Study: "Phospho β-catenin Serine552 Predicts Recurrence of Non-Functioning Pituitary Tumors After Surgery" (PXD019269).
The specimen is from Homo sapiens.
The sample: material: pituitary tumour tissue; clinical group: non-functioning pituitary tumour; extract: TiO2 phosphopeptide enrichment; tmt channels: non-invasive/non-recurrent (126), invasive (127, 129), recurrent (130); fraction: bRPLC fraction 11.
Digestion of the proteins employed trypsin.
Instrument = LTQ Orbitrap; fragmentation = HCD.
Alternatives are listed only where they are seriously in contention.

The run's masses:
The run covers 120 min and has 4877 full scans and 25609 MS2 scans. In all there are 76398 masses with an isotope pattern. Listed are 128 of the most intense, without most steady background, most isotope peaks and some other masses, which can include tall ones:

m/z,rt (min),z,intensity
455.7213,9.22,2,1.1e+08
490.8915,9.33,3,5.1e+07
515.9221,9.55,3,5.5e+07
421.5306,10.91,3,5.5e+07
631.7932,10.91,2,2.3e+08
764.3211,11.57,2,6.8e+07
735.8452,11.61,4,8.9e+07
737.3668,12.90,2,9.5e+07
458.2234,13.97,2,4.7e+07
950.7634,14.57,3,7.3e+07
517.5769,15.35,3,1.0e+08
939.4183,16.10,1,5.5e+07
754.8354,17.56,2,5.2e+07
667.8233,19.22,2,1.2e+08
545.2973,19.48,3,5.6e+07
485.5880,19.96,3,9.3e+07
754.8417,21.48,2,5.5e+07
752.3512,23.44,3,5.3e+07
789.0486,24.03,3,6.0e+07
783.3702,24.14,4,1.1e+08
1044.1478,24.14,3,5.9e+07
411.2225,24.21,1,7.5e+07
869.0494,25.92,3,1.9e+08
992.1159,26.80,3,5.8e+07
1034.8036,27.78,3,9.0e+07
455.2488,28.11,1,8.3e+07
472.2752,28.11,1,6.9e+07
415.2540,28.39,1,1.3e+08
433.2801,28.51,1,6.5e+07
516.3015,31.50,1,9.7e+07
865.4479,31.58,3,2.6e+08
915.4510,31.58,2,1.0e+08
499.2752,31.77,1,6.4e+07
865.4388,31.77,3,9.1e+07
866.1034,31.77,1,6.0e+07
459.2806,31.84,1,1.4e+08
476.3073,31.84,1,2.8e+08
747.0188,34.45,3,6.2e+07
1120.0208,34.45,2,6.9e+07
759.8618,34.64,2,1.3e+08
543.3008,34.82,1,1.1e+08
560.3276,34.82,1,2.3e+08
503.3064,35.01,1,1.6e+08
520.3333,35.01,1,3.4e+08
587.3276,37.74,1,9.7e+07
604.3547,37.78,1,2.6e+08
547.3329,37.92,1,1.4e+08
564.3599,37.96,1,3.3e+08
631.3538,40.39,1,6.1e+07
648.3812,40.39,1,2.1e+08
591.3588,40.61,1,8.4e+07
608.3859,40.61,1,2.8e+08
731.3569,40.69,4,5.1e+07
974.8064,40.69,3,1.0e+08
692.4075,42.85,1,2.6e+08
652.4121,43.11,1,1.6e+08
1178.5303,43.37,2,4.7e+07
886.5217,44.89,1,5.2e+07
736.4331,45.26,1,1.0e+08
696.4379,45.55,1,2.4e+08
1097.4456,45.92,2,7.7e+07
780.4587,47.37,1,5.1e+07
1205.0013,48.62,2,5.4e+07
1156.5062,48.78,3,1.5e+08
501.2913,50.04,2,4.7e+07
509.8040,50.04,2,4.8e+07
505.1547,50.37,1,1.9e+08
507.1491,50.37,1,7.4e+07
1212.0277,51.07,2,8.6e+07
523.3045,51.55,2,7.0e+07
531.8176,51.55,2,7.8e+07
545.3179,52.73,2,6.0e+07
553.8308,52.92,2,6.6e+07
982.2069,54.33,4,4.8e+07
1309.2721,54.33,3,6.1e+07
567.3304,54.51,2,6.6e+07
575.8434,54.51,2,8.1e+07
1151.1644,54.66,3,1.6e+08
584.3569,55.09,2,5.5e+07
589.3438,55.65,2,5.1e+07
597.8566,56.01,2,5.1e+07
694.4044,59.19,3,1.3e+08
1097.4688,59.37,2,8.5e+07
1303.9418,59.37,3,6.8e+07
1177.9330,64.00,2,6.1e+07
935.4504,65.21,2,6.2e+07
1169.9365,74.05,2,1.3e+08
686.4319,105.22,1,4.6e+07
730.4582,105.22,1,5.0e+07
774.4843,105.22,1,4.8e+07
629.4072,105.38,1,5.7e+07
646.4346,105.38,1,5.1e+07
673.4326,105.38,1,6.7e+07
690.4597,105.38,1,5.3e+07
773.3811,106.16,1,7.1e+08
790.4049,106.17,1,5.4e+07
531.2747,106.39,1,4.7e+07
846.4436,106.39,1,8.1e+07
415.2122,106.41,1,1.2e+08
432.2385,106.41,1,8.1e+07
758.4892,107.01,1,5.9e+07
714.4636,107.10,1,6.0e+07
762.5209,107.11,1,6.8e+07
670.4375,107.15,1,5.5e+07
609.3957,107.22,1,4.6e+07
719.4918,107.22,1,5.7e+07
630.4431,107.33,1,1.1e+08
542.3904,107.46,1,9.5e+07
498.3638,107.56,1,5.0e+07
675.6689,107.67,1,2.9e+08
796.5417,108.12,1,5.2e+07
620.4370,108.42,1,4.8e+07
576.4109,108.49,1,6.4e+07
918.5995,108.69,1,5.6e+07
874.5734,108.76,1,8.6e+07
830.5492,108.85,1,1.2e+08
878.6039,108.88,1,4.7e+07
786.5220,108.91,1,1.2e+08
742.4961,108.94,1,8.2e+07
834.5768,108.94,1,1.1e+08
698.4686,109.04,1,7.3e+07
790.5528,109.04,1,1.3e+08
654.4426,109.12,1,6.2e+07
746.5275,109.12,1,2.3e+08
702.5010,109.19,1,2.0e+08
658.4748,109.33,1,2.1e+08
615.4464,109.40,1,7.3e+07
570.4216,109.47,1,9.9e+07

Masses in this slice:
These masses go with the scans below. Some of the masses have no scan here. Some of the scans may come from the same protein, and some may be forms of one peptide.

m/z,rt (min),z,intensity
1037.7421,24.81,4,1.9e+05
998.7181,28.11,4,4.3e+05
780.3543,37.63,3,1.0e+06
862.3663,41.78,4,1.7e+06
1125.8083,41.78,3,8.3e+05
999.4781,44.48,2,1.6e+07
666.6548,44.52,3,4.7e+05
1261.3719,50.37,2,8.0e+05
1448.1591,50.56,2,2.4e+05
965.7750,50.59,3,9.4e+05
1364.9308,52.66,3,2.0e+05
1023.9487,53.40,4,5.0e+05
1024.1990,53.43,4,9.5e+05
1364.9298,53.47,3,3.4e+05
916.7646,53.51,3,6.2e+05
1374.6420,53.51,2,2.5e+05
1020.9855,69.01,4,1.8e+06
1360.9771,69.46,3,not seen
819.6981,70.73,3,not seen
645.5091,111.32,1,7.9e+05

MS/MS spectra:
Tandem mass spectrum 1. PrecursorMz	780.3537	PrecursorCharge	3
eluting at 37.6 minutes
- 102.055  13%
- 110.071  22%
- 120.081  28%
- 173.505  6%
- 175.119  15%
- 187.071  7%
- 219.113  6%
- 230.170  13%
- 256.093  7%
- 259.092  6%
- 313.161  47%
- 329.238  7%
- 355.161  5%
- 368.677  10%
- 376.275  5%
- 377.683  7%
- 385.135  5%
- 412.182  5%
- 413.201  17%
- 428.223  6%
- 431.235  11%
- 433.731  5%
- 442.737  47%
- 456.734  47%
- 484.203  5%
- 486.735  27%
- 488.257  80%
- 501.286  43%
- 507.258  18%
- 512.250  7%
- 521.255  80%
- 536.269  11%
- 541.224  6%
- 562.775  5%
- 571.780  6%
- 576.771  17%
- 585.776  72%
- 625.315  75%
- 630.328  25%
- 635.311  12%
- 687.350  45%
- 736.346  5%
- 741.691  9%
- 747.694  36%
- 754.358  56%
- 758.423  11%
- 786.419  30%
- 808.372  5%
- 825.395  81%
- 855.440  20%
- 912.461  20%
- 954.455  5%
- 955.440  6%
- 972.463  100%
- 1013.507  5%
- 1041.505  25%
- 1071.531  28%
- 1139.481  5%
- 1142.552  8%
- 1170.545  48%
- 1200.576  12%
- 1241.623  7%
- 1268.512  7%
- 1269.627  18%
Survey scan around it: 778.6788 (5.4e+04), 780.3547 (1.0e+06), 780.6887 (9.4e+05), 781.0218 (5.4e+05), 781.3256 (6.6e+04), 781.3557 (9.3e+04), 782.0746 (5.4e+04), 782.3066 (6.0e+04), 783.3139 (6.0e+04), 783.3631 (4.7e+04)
Peaks accounted for:
102.055 imm(E)
110.071 imm(H)
120.081 imm(F)
175.119 y1
187.071 internal EG
219.113 internal FA
230.170 tag ion
259.092 internal EE
313.161 y6(2+)
329.238 b1
368.677 y7-H2O(2+)
377.683 y7(2+)
413.201 y8(2+)
431.235 y4
486.735 y9(2+)
488.257 y5
501.286 b3
536.269 y10(2+)
625.315 y6
630.328 b4
687.350 b5
736.346 y7-H2O
747.694 prec-H3PO4(3+)
754.358 y7
758.423 a6
786.419 b6
808.372 y8-NH3
825.395 y8
855.440 b7-H3PO4
912.461 b8-H3PO4
954.455 y9-H2O
955.440 y9-NH3
972.463 y9
1041.505 b9-H3PO4
1071.531 y10
1139.481 b9
1170.545 b10-H3PO4
1200.576 y11
1268.512 b10
Putative peptide: (tmt)-VGDEGVS(ph)GEEVFAEHGGQAR
Confidence: confident
From: Sarcoplasmic reticulum histidine-rich calcium-binding protein (HRC, P23327)

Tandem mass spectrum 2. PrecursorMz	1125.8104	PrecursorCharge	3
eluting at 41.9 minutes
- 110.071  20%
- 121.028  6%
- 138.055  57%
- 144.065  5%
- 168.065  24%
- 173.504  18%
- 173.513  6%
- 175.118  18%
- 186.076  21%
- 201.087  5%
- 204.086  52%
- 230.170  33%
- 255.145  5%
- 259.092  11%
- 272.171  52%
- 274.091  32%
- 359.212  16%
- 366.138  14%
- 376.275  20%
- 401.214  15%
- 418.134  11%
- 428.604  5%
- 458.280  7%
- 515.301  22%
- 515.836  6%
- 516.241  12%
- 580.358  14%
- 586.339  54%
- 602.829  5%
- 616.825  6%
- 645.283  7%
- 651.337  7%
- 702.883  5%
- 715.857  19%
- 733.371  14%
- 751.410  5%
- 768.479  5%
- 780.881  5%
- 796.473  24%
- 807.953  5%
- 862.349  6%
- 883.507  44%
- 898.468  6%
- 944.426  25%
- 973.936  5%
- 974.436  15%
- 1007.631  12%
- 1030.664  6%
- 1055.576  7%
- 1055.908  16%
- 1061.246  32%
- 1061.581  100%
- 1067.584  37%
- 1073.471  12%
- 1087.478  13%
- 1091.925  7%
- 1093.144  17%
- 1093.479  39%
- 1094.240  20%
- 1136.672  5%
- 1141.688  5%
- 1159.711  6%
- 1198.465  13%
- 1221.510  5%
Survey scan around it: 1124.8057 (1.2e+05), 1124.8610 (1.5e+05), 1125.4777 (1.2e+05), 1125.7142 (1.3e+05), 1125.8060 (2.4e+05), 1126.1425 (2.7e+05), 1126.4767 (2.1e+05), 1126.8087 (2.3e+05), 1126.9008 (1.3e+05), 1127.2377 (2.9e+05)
Peaks accounted for:
110.071 imm(H)
175.118 y1
230.170 tag ion
255.145 y2-NH3
272.171 y2
359.212 b1
401.214 y3
458.280 b2
515.301 b3
516.241 y4
586.339 b4
616.825 b10(2+)
645.283 y5
651.337 b11-H3PO4(2+)
715.857 b12-H3PO4(2+)
768.479 a6
796.473 b6
883.507 b7
944.426 y8
973.936 b16-H3PO4(2+)
1073.471 y9
1091.925 y18-H3PO4(2+)
1093.144 prec-H3PO4(3+)
1093.479 prec-H3PO4(3+) M+1
Putative peptide: (tmt)-EVGAPLSPDHS(ph)EEEEEEEEGLEEDEPR
Confidence: confident
From: Sarcoplasmic reticulum histidine-rich calcium-binding protein (HRC, P23327)

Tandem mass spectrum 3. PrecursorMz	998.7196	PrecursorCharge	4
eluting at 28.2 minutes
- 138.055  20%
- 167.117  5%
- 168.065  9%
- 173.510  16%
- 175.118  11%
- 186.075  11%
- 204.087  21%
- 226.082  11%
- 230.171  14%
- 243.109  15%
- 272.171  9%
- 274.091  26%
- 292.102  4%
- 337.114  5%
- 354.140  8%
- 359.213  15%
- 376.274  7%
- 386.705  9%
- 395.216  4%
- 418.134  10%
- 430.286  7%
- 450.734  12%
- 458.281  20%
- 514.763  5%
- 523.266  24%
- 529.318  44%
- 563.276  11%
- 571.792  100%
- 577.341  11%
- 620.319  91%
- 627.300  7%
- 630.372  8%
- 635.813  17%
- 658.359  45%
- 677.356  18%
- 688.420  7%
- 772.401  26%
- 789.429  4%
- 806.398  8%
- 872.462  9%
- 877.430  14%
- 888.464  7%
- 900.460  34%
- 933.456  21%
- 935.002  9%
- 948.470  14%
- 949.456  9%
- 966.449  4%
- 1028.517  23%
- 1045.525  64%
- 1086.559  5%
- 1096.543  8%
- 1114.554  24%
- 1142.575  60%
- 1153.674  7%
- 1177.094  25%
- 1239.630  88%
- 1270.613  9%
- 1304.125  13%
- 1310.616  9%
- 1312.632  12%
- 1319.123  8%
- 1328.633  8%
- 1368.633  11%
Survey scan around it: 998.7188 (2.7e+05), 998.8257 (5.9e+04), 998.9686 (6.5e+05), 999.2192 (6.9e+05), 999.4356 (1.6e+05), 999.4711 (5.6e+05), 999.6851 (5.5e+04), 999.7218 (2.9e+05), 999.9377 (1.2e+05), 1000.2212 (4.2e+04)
Peaks accounted for:
175.118 y1
230.171 tag ion
243.109 internal NQ
359.213 b1
430.286 a2
458.281 b2
523.266 y10(2+)
529.318 b3
563.276 y11-NH3(2+)
571.792 y11(2+)
620.319 y12(2+)
630.372 internal K(tmt)GSQ
658.359 b4
677.356 y6
772.401 b5
806.398 y7
872.462 a6
877.430 y8
900.460 b6
935.002 y16(2+)
948.470 y9
1028.517 b7
1045.525 y10
1177.094 y20(2+)
1239.630 y12
1270.613 b9
1312.632 y23-H3PO4(2+)
Putative peptide: (tmt)-EVAENQQNQSS(ph)DPEEEK(tmt)GSQPPPAAESQSSLR
Confidence: possible
Runners-up: (tmt)-EVAENQQNQS(ph)SDPEEEK(tmt)GSQPPPAAESQSSLR (unlikely)
From: Band 4.1-like protein 2 (EPB41L2, O43491)

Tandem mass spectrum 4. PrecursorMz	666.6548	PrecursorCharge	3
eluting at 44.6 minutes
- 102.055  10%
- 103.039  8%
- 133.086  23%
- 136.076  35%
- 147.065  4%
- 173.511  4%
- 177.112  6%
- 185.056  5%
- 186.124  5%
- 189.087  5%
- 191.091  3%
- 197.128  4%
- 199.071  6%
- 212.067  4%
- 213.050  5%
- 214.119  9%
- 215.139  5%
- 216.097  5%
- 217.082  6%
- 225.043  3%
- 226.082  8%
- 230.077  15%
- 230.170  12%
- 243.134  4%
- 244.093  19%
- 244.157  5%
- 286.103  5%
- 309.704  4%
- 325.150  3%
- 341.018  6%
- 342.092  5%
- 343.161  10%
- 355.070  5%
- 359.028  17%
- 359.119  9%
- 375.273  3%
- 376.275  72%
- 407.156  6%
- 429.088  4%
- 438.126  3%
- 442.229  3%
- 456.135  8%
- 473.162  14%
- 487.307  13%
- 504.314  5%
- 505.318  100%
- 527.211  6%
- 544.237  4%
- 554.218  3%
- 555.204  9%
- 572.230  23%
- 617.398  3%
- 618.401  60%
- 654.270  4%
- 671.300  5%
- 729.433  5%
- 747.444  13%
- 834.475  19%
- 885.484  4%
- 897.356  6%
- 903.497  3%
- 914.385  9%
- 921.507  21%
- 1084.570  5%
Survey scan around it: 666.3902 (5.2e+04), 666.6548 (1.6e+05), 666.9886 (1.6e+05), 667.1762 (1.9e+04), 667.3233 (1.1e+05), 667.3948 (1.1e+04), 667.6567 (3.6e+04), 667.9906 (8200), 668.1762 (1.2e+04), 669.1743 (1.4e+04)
Peaks accounted for:
102.055 imm(E)
136.076 imm(Y)
186.124 internal NV-CO
189.087 internal SE-CO
199.071 internal SE-H2O
212.067 b2-H2O
213.050 b2-NH3
214.119 internal NV
215.139 internal EL-CO
216.097 internal NE-CO
217.082 internal SE
226.082 internal NE-H2O
230.077 b2
230.170 tag ion
243.134 internal EL
244.093 internal NE
244.157 y2-H2O(2+)
309.704 y3(2+)
325.150 internal ENV-H2O
342.092 b3-NH3
343.161 internal ENV
359.119 b3
376.275 y1
407.156 internal NEY
442.229 internal ENVV
456.135 b4-NH3
473.162 b4
487.307 y2-H2O
505.318 y2
544.237 a5
554.218 b5-H2O
555.204 b5-NH3
572.230 b5
618.401 y3
654.270 b6-NH3
671.300 b6
729.433 y4-H2O
747.444 y4
834.475 y5
897.356 b8-NH3
903.497 y6-H2O
914.385 b8
921.507 y6
1084.570 y7
Putative peptide: DNENVVNEYSSELEK(tmt)
Confidence: confident
From: Fibrinogen beta chain (FGB, P02675)

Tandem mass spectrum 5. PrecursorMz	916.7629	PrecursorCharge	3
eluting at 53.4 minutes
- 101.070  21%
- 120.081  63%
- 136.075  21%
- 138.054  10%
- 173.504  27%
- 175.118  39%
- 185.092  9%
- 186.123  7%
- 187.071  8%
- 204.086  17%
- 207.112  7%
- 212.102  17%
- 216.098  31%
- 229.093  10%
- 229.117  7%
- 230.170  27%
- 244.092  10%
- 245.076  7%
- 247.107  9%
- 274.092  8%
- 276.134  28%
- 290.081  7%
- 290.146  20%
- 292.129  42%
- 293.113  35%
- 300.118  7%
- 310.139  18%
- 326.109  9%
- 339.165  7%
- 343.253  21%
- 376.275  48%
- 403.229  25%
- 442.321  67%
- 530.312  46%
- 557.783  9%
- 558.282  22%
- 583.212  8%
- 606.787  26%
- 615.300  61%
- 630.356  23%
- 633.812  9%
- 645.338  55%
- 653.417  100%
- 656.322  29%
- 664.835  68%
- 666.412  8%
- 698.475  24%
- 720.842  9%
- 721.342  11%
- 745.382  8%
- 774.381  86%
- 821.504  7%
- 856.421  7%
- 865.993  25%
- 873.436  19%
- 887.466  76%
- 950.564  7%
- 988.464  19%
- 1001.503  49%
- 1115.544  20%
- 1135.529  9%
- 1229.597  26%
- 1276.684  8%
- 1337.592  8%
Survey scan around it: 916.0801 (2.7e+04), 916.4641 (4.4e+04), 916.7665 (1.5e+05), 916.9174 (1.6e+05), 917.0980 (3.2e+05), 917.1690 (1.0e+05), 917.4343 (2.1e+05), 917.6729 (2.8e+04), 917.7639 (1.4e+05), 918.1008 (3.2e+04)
Peaks accounted for:
101.070 imm(Q)
120.081 imm(F)
136.075 imm(Y)
230.170 tag ion
292.129 y2-H2O
293.113 y2-NH3
310.139 y2
530.312 b3
645.338 b4
774.381 b5
887.466 b6
1001.503 b7
1115.544 b8
1229.597 b9
Putative peptide: (tmt)-NSVDELNNNVEAVSQTSSSSFQY
Confidence: probable
From: Fibrinogen beta chain (FGB, P02675)

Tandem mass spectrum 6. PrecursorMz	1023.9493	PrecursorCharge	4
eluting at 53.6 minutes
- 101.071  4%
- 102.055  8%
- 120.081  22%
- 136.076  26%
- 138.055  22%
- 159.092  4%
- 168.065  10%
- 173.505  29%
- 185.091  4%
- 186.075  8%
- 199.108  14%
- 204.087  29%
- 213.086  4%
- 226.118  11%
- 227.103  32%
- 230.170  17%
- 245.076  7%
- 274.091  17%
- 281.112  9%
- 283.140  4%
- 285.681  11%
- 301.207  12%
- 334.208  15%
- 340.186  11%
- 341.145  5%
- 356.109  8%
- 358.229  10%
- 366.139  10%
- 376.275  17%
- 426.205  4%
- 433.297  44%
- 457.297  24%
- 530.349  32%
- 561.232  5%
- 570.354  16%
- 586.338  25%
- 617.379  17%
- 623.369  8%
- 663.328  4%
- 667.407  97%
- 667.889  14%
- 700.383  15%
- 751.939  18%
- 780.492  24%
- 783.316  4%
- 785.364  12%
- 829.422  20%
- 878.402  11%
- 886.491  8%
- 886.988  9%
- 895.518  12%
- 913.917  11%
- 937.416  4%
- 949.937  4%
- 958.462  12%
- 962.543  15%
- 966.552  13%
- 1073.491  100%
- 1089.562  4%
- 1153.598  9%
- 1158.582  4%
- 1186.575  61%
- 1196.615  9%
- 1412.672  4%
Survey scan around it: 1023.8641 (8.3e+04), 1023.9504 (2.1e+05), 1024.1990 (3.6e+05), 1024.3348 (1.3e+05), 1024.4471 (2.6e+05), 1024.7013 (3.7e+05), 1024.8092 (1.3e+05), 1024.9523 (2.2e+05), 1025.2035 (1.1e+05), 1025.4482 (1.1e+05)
Peaks accounted for:
102.055 imm(E)
159.092 imm(W)
199.108 internal PE-CO
227.103 internal PE
230.170 tag ion
245.076 internal ED
285.681 y3(2+)
334.208 y4(2+)
340.186 internal LPE
358.229 b2
376.275 y1
433.297 y2
457.297 b3
570.354 y3
586.338 b4
663.328 y10(2+)
667.407 y4
700.383 b5
780.492 y5
785.364 y12(2+)
829.422 b6
878.402 y13(2+)
895.518 y6
913.917 y14(2+)
958.462 b7
966.552 y7
1073.491 b8
1158.582 a9
1186.575 b9
1196.615 y9
1412.672 b11
Putative peptide: (tmt)-GAVENEEDLPELS(ph)DSGDEAAWEDEDDADLPHGK(tmt)
Confidence: possible
Runners-up: (tmt)-GAVENEEDLPELSDS(ph)GDEAAWEDEDDADLPHGK(tmt) (possible)
From: Protein arginine N-methyltransferase 3 (PRMT3, O60678)

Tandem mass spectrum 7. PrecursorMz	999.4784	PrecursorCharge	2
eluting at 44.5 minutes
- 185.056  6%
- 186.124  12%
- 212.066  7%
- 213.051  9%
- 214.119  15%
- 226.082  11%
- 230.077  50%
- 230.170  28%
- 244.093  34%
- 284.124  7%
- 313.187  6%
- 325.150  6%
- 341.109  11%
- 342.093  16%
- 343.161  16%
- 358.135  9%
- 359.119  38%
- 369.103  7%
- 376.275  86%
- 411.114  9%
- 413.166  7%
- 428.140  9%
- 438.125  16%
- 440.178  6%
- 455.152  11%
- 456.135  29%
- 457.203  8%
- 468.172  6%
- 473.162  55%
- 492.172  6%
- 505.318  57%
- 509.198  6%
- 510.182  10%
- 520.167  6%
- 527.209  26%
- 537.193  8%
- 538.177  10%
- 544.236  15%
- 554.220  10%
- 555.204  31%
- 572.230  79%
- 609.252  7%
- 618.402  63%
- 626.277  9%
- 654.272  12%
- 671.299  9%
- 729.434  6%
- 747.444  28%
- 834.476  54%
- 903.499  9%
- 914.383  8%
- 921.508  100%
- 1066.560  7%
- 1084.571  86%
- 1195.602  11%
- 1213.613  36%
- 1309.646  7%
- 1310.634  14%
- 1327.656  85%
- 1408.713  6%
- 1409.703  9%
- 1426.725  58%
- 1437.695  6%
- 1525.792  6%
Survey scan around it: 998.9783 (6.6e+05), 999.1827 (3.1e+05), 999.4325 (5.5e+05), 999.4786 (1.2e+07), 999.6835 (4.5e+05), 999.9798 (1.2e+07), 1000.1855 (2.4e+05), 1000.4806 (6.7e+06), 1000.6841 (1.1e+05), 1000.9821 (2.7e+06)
Same neutral mass as scan 4, at another charge and at about the same time. The peaks in common include that scan's b8, y1, y2, y3, y4, y5, y6 and y7.
Peaks accounted for:
186.124 internal NV-CO
212.066 b2-H2O
213.051 b2-NH3
214.119 internal NV
226.082 internal NE-H2O
230.077 b2
230.170 tag ion
244.093 internal NE
313.187 internal NVV
325.150 internal ENV-H2O
341.109 b3-H2O
342.093 b3-NH3
343.161 internal ENV
358.135 internal NEN
359.119 b3
376.275 y1
455.152 b4-H2O
456.135 b4-NH3
457.203 internal NENV
473.162 b4
505.318 y2
544.236 a5
554.220 b5-H2O
555.204 b5-NH3
572.230 b5
618.402 y3
654.272 b6-NH3
671.299 b6
729.434 y4-H2O
747.444 y4
834.476 y5
903.499 y6-H2O
914.383 b8
921.508 y6
1066.560 y7-H2O
1084.571 y7
1195.602 y8-H2O
1213.613 y8
1309.646 y9-H2O
1310.634 y9-NH3
1327.656 y9
1408.713 y10-H2O
1409.703 y10-NH3
1426.725 y10
1525.792 y11
Putative peptide: DNENVVNEYSSELEK(tmt)
Confidence: confident
From: Fibrinogen beta chain (FGB, P02675)

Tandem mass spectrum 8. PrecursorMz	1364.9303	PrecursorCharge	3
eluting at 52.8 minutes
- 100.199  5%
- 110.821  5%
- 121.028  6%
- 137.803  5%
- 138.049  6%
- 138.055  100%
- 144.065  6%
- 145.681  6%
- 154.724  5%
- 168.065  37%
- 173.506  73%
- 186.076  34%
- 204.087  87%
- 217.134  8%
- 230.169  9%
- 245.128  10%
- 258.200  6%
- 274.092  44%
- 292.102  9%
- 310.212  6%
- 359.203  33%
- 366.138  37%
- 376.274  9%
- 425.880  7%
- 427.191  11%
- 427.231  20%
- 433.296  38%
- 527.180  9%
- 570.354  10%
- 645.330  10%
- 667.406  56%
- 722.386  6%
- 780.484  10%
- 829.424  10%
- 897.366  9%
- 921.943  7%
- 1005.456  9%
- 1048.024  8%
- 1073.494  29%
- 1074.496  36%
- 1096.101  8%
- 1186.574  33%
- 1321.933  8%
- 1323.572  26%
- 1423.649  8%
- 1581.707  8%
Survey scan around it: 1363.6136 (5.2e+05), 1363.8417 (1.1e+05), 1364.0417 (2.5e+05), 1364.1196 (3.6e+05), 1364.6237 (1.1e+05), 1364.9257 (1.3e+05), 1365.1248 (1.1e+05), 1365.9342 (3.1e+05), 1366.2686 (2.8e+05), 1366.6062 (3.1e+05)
Peaks accounted for:
230.169 tag ion
376.274 y1
433.296 y2
570.354 y3
667.406 y4
780.484 y5
829.424 b6
1005.456 y16-NH3(2+)
1073.494 b8
1074.496 b8 M+1
1186.574 b9
1423.649 y11-NH3
Putative peptide: (tmt)-GAVENEEDLPELS(ph)DSGDEAAWEDEDDADLPHGK(tmt)
Confidence: possible
Runners-up: (tmt)-GAVENEEDLPELSDS(ph)GDEAAWEDEDDADLPHGK(tmt) (possible)
From: Protein arginine N-methyltransferase 3 (PRMT3, O60678)

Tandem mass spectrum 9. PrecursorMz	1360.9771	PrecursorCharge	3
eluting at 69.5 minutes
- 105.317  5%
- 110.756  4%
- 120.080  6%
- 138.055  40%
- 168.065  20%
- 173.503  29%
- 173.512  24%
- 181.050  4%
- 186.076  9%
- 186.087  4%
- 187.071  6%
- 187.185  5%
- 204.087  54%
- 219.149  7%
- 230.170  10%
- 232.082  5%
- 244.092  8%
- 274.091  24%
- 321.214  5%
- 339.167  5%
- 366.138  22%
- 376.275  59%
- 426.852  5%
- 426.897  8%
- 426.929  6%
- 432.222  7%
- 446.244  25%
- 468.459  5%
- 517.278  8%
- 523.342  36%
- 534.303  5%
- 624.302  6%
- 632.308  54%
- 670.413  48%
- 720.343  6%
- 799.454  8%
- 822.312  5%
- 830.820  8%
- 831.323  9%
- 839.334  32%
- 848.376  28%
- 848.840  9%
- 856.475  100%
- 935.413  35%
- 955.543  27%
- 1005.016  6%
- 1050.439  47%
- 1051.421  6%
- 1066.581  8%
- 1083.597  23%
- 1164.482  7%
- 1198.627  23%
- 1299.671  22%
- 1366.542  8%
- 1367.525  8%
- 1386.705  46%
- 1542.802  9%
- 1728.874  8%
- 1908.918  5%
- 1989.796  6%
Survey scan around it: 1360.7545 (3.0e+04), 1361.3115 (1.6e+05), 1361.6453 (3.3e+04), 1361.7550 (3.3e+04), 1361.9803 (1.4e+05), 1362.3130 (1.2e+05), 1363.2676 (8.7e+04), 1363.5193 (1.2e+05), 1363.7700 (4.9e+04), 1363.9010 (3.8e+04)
Peaks accounted for:
120.080 imm(F)
186.087 internal QG
187.071 internal DA
230.170 tag ion
244.092 internal DQ
376.275 y1
432.222 internal FVQG
446.244 b2
517.278 b3
523.342 y2
632.308 b4
670.413 y3
799.454 y4
848.376 b6
856.475 y5
935.413 b7
955.543 y6
1005.016 y17-H2O(2+)
1050.439 b8
1066.581 y7-NH3
1083.597 y7
1164.482 b9
1198.627 y8
1299.671 y9
1366.542 b11
1386.705 y10
1542.802 y12
1728.874 y14
Putative peptide: (tmt)-TDADSESDNSDNNTIFVQGLGEGVSTDQVGEFFK(tmt)
Confidence: confident
From: TATA-binding protein-associated factor 2N (TAF15, Q92804)

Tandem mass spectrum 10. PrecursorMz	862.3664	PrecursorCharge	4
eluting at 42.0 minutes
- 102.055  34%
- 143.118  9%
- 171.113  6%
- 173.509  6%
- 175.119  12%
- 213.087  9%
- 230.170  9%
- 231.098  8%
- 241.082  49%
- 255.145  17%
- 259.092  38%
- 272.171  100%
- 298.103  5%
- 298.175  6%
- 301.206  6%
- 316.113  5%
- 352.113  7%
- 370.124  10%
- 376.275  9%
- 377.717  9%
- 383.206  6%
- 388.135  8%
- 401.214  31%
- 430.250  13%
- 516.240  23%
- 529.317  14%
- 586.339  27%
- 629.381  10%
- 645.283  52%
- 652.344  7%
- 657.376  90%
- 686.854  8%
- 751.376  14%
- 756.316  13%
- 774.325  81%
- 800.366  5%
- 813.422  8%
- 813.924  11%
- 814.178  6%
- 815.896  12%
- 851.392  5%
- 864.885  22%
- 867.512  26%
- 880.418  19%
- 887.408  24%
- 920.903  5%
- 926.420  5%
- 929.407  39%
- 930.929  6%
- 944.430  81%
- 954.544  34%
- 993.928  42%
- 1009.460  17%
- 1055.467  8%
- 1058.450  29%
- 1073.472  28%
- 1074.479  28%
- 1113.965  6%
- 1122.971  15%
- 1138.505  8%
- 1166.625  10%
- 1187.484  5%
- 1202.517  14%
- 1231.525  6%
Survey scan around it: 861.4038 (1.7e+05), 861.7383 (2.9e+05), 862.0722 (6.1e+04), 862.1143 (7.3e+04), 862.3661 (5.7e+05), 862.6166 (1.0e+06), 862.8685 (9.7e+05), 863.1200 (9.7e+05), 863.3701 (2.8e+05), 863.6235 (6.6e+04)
Against scan 2, the neutral mass is about 71.03 Da heavier. The two peak together, so the shorter may have broken off the longer in the ion source. Recurring here: scan 2's y1, y2, y3, y4, y5, y8 and y9. Moved by the same mass: that scan's b1 to 430.250 (b2 here), b2 to 529.317 (b3 here), b3 to 586.339 (b4 here), b4 to 657.376 (b5 here), b6 to 867.512 (b7 here).
Peaks accounted for:
102.055 imm(E)
143.118 internal GL-CO
171.113 internal GL
175.119 y1
213.087 internal PD
230.170 tag ion
231.098 internal EE-CO
241.082 internal EE-H2O
255.145 y2-NH3
259.092 internal EE
272.171 y2
298.103 internal EEG-H2O
298.175 internal PLS
301.206 b1
316.113 internal EEG
370.124 internal EEE-H2O
383.206 y3-H2O
388.135 internal EEE
401.214 y3
430.250 b2
516.240 y4
529.317 b3
586.339 b4
629.381 a5
645.283 y5
652.344 b11(2+)
657.376 b5
686.854 b12-H3PO4(2+)
751.376 b13-H3PO4(2+)
756.316 y6-H2O
774.325 y6
800.366 b13(2+)
815.896 b14-H3PO4(2+)
864.885 b14(2+)
867.512 b7
880.418 b15-H3PO4(2+)
887.408 y7
926.420 y8-H2O
929.407 b15(2+)
944.430 y8
954.544 b8
993.928 b16(2+)
1009.460 b17-H3PO4(2+)
1055.467 y9-H2O
1058.450 b17(2+)
1073.472 y9
1074.479 y9 M+1
1113.965 b18-H2O(2+)
1122.971 b18(2+)
1138.505 b19-H3PO4(2+)
1166.625 b10
1187.484 b19(2+)
1202.517 y10
1231.525 b21-H3PO4(2+)
Putative peptide: (tmt)-AEVGAPLSPDHS(ph)EEEEEEEEGLEEDEPR
Confidence: confident
From: Sarcoplasmic reticulum histidine-rich calcium-binding protein (HRC, P23327)

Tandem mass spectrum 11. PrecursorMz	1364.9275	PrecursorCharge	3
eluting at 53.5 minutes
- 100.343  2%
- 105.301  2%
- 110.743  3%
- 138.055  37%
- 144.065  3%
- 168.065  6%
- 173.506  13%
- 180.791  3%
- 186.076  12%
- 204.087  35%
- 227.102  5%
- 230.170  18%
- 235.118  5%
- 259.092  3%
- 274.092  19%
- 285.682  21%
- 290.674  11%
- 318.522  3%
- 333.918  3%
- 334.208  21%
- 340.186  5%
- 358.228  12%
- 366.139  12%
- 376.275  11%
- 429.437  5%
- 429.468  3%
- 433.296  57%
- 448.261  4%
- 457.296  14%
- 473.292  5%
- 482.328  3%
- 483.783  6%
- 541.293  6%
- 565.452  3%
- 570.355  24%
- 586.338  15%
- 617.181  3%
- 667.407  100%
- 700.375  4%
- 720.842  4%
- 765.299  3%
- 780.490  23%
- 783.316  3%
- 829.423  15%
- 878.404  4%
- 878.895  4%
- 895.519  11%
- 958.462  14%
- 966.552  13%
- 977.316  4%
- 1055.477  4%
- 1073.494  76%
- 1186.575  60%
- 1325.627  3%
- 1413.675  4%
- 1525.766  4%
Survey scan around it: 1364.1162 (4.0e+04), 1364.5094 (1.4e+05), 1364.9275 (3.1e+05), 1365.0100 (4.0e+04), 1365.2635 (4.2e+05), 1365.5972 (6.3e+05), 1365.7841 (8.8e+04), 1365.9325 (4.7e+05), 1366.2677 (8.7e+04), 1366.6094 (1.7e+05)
Peaks accounted for:
227.102 internal PE
230.170 tag ion
235.118 internal PH
259.092 internal EE
285.682 y3(2+)
334.208 y4(2+)
340.186 internal LPE
358.228 b2
376.275 y1
433.296 y2
448.261 y6(2+)
457.296 b3
483.783 y7(2+)
541.293 y8(2+)
570.355 y3
586.338 b4
667.407 y4
700.375 b5
720.842 y11(2+)
780.490 y5
829.423 b6
878.404 y13(2+)
895.519 y6
958.462 b7
966.552 y7
1055.477 b8-H2O
1073.494 b8
1186.575 b9
1525.766 b12
Putative peptide: (tmt)-GAVENEEDLPELS(ph)DSGDEAAWEDEDDADLPHGK(tmt)
Confidence: possible
Runners-up: (tmt)-GAVENEEDLPELSDS(ph)GDEAAWEDEDDADLPHGK(tmt) (possible)
From: Protein arginine N-methyltransferase 3 (PRMT3, O60678)

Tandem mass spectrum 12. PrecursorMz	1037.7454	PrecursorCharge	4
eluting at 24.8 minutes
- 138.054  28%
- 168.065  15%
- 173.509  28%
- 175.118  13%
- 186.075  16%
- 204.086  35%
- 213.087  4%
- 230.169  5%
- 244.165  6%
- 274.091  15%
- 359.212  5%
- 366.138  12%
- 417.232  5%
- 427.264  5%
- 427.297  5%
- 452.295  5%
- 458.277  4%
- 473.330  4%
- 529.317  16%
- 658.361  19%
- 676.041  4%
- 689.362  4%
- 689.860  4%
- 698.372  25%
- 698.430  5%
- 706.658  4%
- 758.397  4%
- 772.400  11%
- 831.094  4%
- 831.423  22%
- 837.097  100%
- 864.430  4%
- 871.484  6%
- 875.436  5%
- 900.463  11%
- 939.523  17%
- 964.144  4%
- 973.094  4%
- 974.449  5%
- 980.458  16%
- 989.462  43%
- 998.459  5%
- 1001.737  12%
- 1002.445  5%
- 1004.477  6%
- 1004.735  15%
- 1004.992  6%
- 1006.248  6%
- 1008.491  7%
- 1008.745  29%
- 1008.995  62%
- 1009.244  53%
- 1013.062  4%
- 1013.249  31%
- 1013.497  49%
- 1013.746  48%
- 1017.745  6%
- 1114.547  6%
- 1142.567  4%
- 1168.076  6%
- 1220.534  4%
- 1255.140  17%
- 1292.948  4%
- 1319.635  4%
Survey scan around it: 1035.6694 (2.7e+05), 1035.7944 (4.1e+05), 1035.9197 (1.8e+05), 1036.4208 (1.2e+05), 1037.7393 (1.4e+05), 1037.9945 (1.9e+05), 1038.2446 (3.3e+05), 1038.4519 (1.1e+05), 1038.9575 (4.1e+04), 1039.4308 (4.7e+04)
Peaks accounted for:
175.118 y1
230.169 tag ion
359.212 b1
417.232 y7(2+)
458.277 b2
529.317 b3
658.361 b4
689.362 y13-H2O(2+)
689.860 y13-NH3(2+)
698.372 y13(2+)
772.400 b5
837.097 y21(3+)
875.436 y22(3+)
900.463 b6
1013.062 y17(2+)
1013.249 prec-H3PO4(4+)
1013.497 prec-H3PO4(4+) M+1
1013.746 prec-H3PO4(4+) M+2
1142.567 b8
1255.140 y21(2+)
Putative peptide: (tmt)-EVAENQQNQS(ph)SDPEEEK(tmt)GSQPPPAAESQSSLRR
Confidence: possible
Runners-up: (tmt)-EVAENQQNQSS(ph)DPEEEK(tmt)GSQPPPAAESQSSLRR (possible)
From: Band 4.1-like protein 2 (EPB41L2, O43491)

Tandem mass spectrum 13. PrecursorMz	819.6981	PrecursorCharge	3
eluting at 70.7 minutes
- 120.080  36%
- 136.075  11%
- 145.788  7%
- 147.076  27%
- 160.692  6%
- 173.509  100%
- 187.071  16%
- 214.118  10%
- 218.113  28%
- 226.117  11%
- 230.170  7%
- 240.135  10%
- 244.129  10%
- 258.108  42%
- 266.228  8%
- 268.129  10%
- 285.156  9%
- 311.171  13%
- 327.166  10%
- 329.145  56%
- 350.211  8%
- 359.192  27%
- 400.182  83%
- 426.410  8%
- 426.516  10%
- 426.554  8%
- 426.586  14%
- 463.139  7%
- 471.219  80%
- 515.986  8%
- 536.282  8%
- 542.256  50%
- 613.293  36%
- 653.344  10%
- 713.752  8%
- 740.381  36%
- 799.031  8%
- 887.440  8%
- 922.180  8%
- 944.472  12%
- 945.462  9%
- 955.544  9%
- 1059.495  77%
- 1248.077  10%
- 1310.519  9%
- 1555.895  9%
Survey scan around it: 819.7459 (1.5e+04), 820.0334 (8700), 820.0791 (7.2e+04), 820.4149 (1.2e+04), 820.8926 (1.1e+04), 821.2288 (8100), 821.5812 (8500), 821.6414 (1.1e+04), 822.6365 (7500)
Peaks accounted for: no ion series assigned
Putative peptide: unknown

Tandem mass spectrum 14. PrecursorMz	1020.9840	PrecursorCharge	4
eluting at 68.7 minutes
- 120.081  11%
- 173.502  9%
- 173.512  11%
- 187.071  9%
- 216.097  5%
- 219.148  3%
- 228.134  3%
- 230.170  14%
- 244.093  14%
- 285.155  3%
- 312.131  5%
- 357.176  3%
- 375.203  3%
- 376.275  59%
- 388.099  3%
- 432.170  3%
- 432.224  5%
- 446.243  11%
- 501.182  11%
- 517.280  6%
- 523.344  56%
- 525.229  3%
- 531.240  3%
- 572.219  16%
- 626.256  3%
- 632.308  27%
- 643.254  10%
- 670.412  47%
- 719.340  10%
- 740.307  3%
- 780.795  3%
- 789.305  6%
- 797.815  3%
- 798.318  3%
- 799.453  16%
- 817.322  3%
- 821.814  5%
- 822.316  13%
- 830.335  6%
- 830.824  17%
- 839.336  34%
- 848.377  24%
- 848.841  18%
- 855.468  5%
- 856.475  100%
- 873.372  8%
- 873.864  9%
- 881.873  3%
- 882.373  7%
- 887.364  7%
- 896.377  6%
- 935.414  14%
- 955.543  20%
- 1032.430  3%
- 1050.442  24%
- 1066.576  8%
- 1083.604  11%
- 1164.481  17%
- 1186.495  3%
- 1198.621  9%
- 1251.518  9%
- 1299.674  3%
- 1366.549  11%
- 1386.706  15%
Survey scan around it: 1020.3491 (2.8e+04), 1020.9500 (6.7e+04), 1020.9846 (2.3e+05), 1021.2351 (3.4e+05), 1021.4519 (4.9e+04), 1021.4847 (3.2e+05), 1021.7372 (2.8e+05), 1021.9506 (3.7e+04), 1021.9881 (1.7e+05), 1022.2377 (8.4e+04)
Same neutral mass as scan 9, in a different charge state. The peaks in common include scan 9's y3, y4, y5, y6, y7, y8, y9 and y10.
Peaks accounted for:
120.081 imm(F)
187.071 internal DA
216.097 internal NT
228.134 internal VQ
230.170 tag ion
244.093 internal DQ
285.155 internal VQG
357.176 internal GLGE
375.203 internal FVQ
376.275 y1
432.170 internal STDQ
432.224 internal FVQG
446.243 b2
517.280 b3
523.344 y2
632.308 b4
670.412 y3
719.340 b5
799.453 y4
848.377 b6
856.475 y5
935.414 b7
955.543 y6
1032.430 b8-H2O
1050.442 b8
1066.576 y7-NH3
1083.604 y7
1164.481 b9
1198.621 y8
1251.518 b10
1299.674 y9
1366.549 b11
1386.706 y10
Putative peptide: (tmt)-TDADSESDNSDNNTIFVQGLGEGVSTDQVGEFFK(tmt)
Confidence: confident
From: TATA-binding protein-associated factor 2N (TAF15, Q92804)

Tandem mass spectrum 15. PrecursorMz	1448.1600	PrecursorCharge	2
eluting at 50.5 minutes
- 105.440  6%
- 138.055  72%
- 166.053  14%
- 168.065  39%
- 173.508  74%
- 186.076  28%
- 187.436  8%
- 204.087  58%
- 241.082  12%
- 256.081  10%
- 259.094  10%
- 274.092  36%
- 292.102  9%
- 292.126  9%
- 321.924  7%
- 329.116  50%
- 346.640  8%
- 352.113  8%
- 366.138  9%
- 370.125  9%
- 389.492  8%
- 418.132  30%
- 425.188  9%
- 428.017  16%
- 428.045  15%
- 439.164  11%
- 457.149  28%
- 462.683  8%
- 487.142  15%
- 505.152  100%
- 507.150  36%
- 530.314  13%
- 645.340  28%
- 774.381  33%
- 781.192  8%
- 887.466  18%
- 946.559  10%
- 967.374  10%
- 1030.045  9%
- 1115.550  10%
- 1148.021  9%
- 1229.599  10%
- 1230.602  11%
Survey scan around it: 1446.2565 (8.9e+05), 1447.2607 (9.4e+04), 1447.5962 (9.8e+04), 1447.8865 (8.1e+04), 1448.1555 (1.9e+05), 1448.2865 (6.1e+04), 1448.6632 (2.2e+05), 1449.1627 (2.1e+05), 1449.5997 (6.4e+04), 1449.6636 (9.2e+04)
Compared with scan 5, this peptide measures about 147.04 Da heavier. The peaks in common include that scan's b3, b4, b5, b6, b8 and b9.
Peaks accounted for:
166.053 y1
329.116 y2
439.164 y3-H2O
530.314 b3
645.340 b4
774.381 b5
887.466 b6
1115.550 b8
1229.599 b9
1230.602 b9 M+1
Putative peptide: (tmt)-NSVDELNNNVEAVSQTSSSSFQYM(ox)
Confidence: probable
From: Fibrinogen beta chain (FGB, P02675)

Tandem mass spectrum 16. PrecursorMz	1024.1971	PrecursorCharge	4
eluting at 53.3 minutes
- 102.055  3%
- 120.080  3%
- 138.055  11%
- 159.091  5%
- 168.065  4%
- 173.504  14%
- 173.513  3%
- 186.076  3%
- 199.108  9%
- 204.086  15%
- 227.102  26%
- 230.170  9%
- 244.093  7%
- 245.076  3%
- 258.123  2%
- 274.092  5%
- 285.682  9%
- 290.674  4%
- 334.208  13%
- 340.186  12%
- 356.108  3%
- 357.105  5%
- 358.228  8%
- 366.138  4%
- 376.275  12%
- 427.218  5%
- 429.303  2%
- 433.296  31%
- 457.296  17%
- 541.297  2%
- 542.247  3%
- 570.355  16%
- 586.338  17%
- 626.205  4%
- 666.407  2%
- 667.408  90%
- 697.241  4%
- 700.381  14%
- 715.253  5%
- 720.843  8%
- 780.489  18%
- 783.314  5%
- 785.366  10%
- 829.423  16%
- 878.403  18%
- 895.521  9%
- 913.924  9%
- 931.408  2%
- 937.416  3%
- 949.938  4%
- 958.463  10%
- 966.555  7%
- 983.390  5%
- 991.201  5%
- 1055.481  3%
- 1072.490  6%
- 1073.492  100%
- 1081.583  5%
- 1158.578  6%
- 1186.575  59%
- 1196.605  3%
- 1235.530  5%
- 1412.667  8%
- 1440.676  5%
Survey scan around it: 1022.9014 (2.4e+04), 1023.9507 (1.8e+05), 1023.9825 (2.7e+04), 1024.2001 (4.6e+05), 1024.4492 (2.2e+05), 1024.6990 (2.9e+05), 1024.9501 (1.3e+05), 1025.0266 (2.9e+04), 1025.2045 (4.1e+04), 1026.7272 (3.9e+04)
Peaks accounted for:
102.055 imm(E)
159.091 imm(W)
199.108 internal PE-CO
227.102 internal PE
230.170 tag ion
244.093 internal EN
245.076 internal ED
258.123 internal AW
285.682 y3(2+)
334.208 y4(2+)
340.186 internal LPE
358.228 b2
376.275 y1
429.303 a3
433.296 y2
457.296 b3
541.297 y8(2+)
570.355 y3
586.338 b4
667.408 y4
700.381 b5
720.843 y11(2+)
780.489 y5
785.366 y12(2+)
829.423 b6
878.403 y13(2+)
895.521 y6
913.924 y14(2+)
958.463 b7
966.555 y7
1055.481 b8-H2O
1073.492 b8
1081.583 y8
1158.578 a9
1186.575 b9
1196.605 y9
1235.530 y21-H3PO4(2+)
1412.667 b11
1440.676 y11
Putative peptide: (tmt)-GAVENEEDLPELS(ph)DSGDEAAWEDEDDADLPHGK(tmt) as its M+1 isotope
Confidence: possible
Runners-up: (tmt)-GAVENEEDLPELSDS(ph)GDEAAWEDEDDADLPHGK(tmt) as its M+1 isotope (possible)
From: Protein arginine N-methyltransferase 3 (PRMT3, O60678)

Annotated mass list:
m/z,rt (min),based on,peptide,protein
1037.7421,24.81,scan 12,(tmt)-EVAENQQNQS(ph)SDPEEEK(tmt)GSQPPPAAESQSSLRR (site uncertain),EPB41L2
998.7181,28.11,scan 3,(tmt)-EVAENQQNQSS(ph)DPEEEK(tmt)GSQPPPAAESQSSLR (site uncertain),EPB41L2
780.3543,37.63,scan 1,(tmt)-VGDEGVS(ph)GEEVFAEHGGQAR,HRC
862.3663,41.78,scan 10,(tmt)-AEVGAPLSPDHS(ph)EEEEEEEEGLEEDEPR,HRC
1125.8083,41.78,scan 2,(tmt)-EVGAPLSPDHS(ph)EEEEEEEEGLEEDEPR,HRC
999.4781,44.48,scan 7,DNENVVNEYSSELEK(tmt),FGB
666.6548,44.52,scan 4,DNENVVNEYSSELEK(tmt),FGB
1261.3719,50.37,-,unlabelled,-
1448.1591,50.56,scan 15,(tmt)-NSVDELNNNVEAVSQTSSSSFQYM(ox),FGB
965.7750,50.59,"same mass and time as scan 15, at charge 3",(tmt)-NSVDELNNNVEAVSQTSSSSFQYM(ox),FGB
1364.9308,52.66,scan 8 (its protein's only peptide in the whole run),(tmt)-GAVENEEDLPELS(ph)DSGDEAAWEDEDDADLPHGK(tmt) (site uncertain),PRMT3 (rests on one peptide)
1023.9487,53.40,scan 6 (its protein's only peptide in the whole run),(tmt)-GAVENEEDLPELS(ph)DSGDEAAWEDEDDADLPHGK(tmt) (site uncertain),PRMT3 (rests on one peptide)
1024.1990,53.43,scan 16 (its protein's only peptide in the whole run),(tmt)-GAVENEEDLPELS(ph)DSGDEAAWEDEDDADLPHGK(tmt) as its M+1 isotope (site uncertain),PRMT3 (rests on one peptide)
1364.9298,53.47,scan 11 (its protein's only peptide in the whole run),(tmt)-GAVENEEDLPELS(ph)DSGDEAAWEDEDDADLPHGK(tmt) (site uncertain),PRMT3 (rests on one peptide)
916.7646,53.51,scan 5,(tmt)-NSVDELNNNVEAVSQTSSSSFQY,FGB
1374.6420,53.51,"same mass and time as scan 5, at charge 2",(tmt)-NSVDELNNNVEAVSQTSSSSFQY,FGB
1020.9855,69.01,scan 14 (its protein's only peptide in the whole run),(tmt)-TDADSESDNSDNNTIFVQGLGEGVSTDQVGEFFK(tmt),TAF15 (rests on one peptide)
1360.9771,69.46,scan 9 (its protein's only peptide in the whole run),(tmt)-TDADSESDNSDNNTIFVQGLGEGVSTDQVGEFFK(tmt),TAF15 (rests on one peptide)
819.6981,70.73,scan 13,unlabelled,-
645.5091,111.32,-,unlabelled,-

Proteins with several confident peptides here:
- Scans 1, 2 and 10: 3 peptides of Sarcoplasmic reticulum histidine-rich calcium-binding protein (HRC, P23327). These scans cover residues 113-132 and 556-583 of its 699 residues.
- Scans 3 and 12: 2 peptides of Band 4.1-like protein 2 (EPB41L2, O43491). These scans cover residues 29-61 of its 1005 residues.
- Scans 4, 5, 7 and 15: 3 peptides of Fibrinogen beta chain (FGB, P02675). These scans cover residues 125-148 and 164-178 of its 491 residues.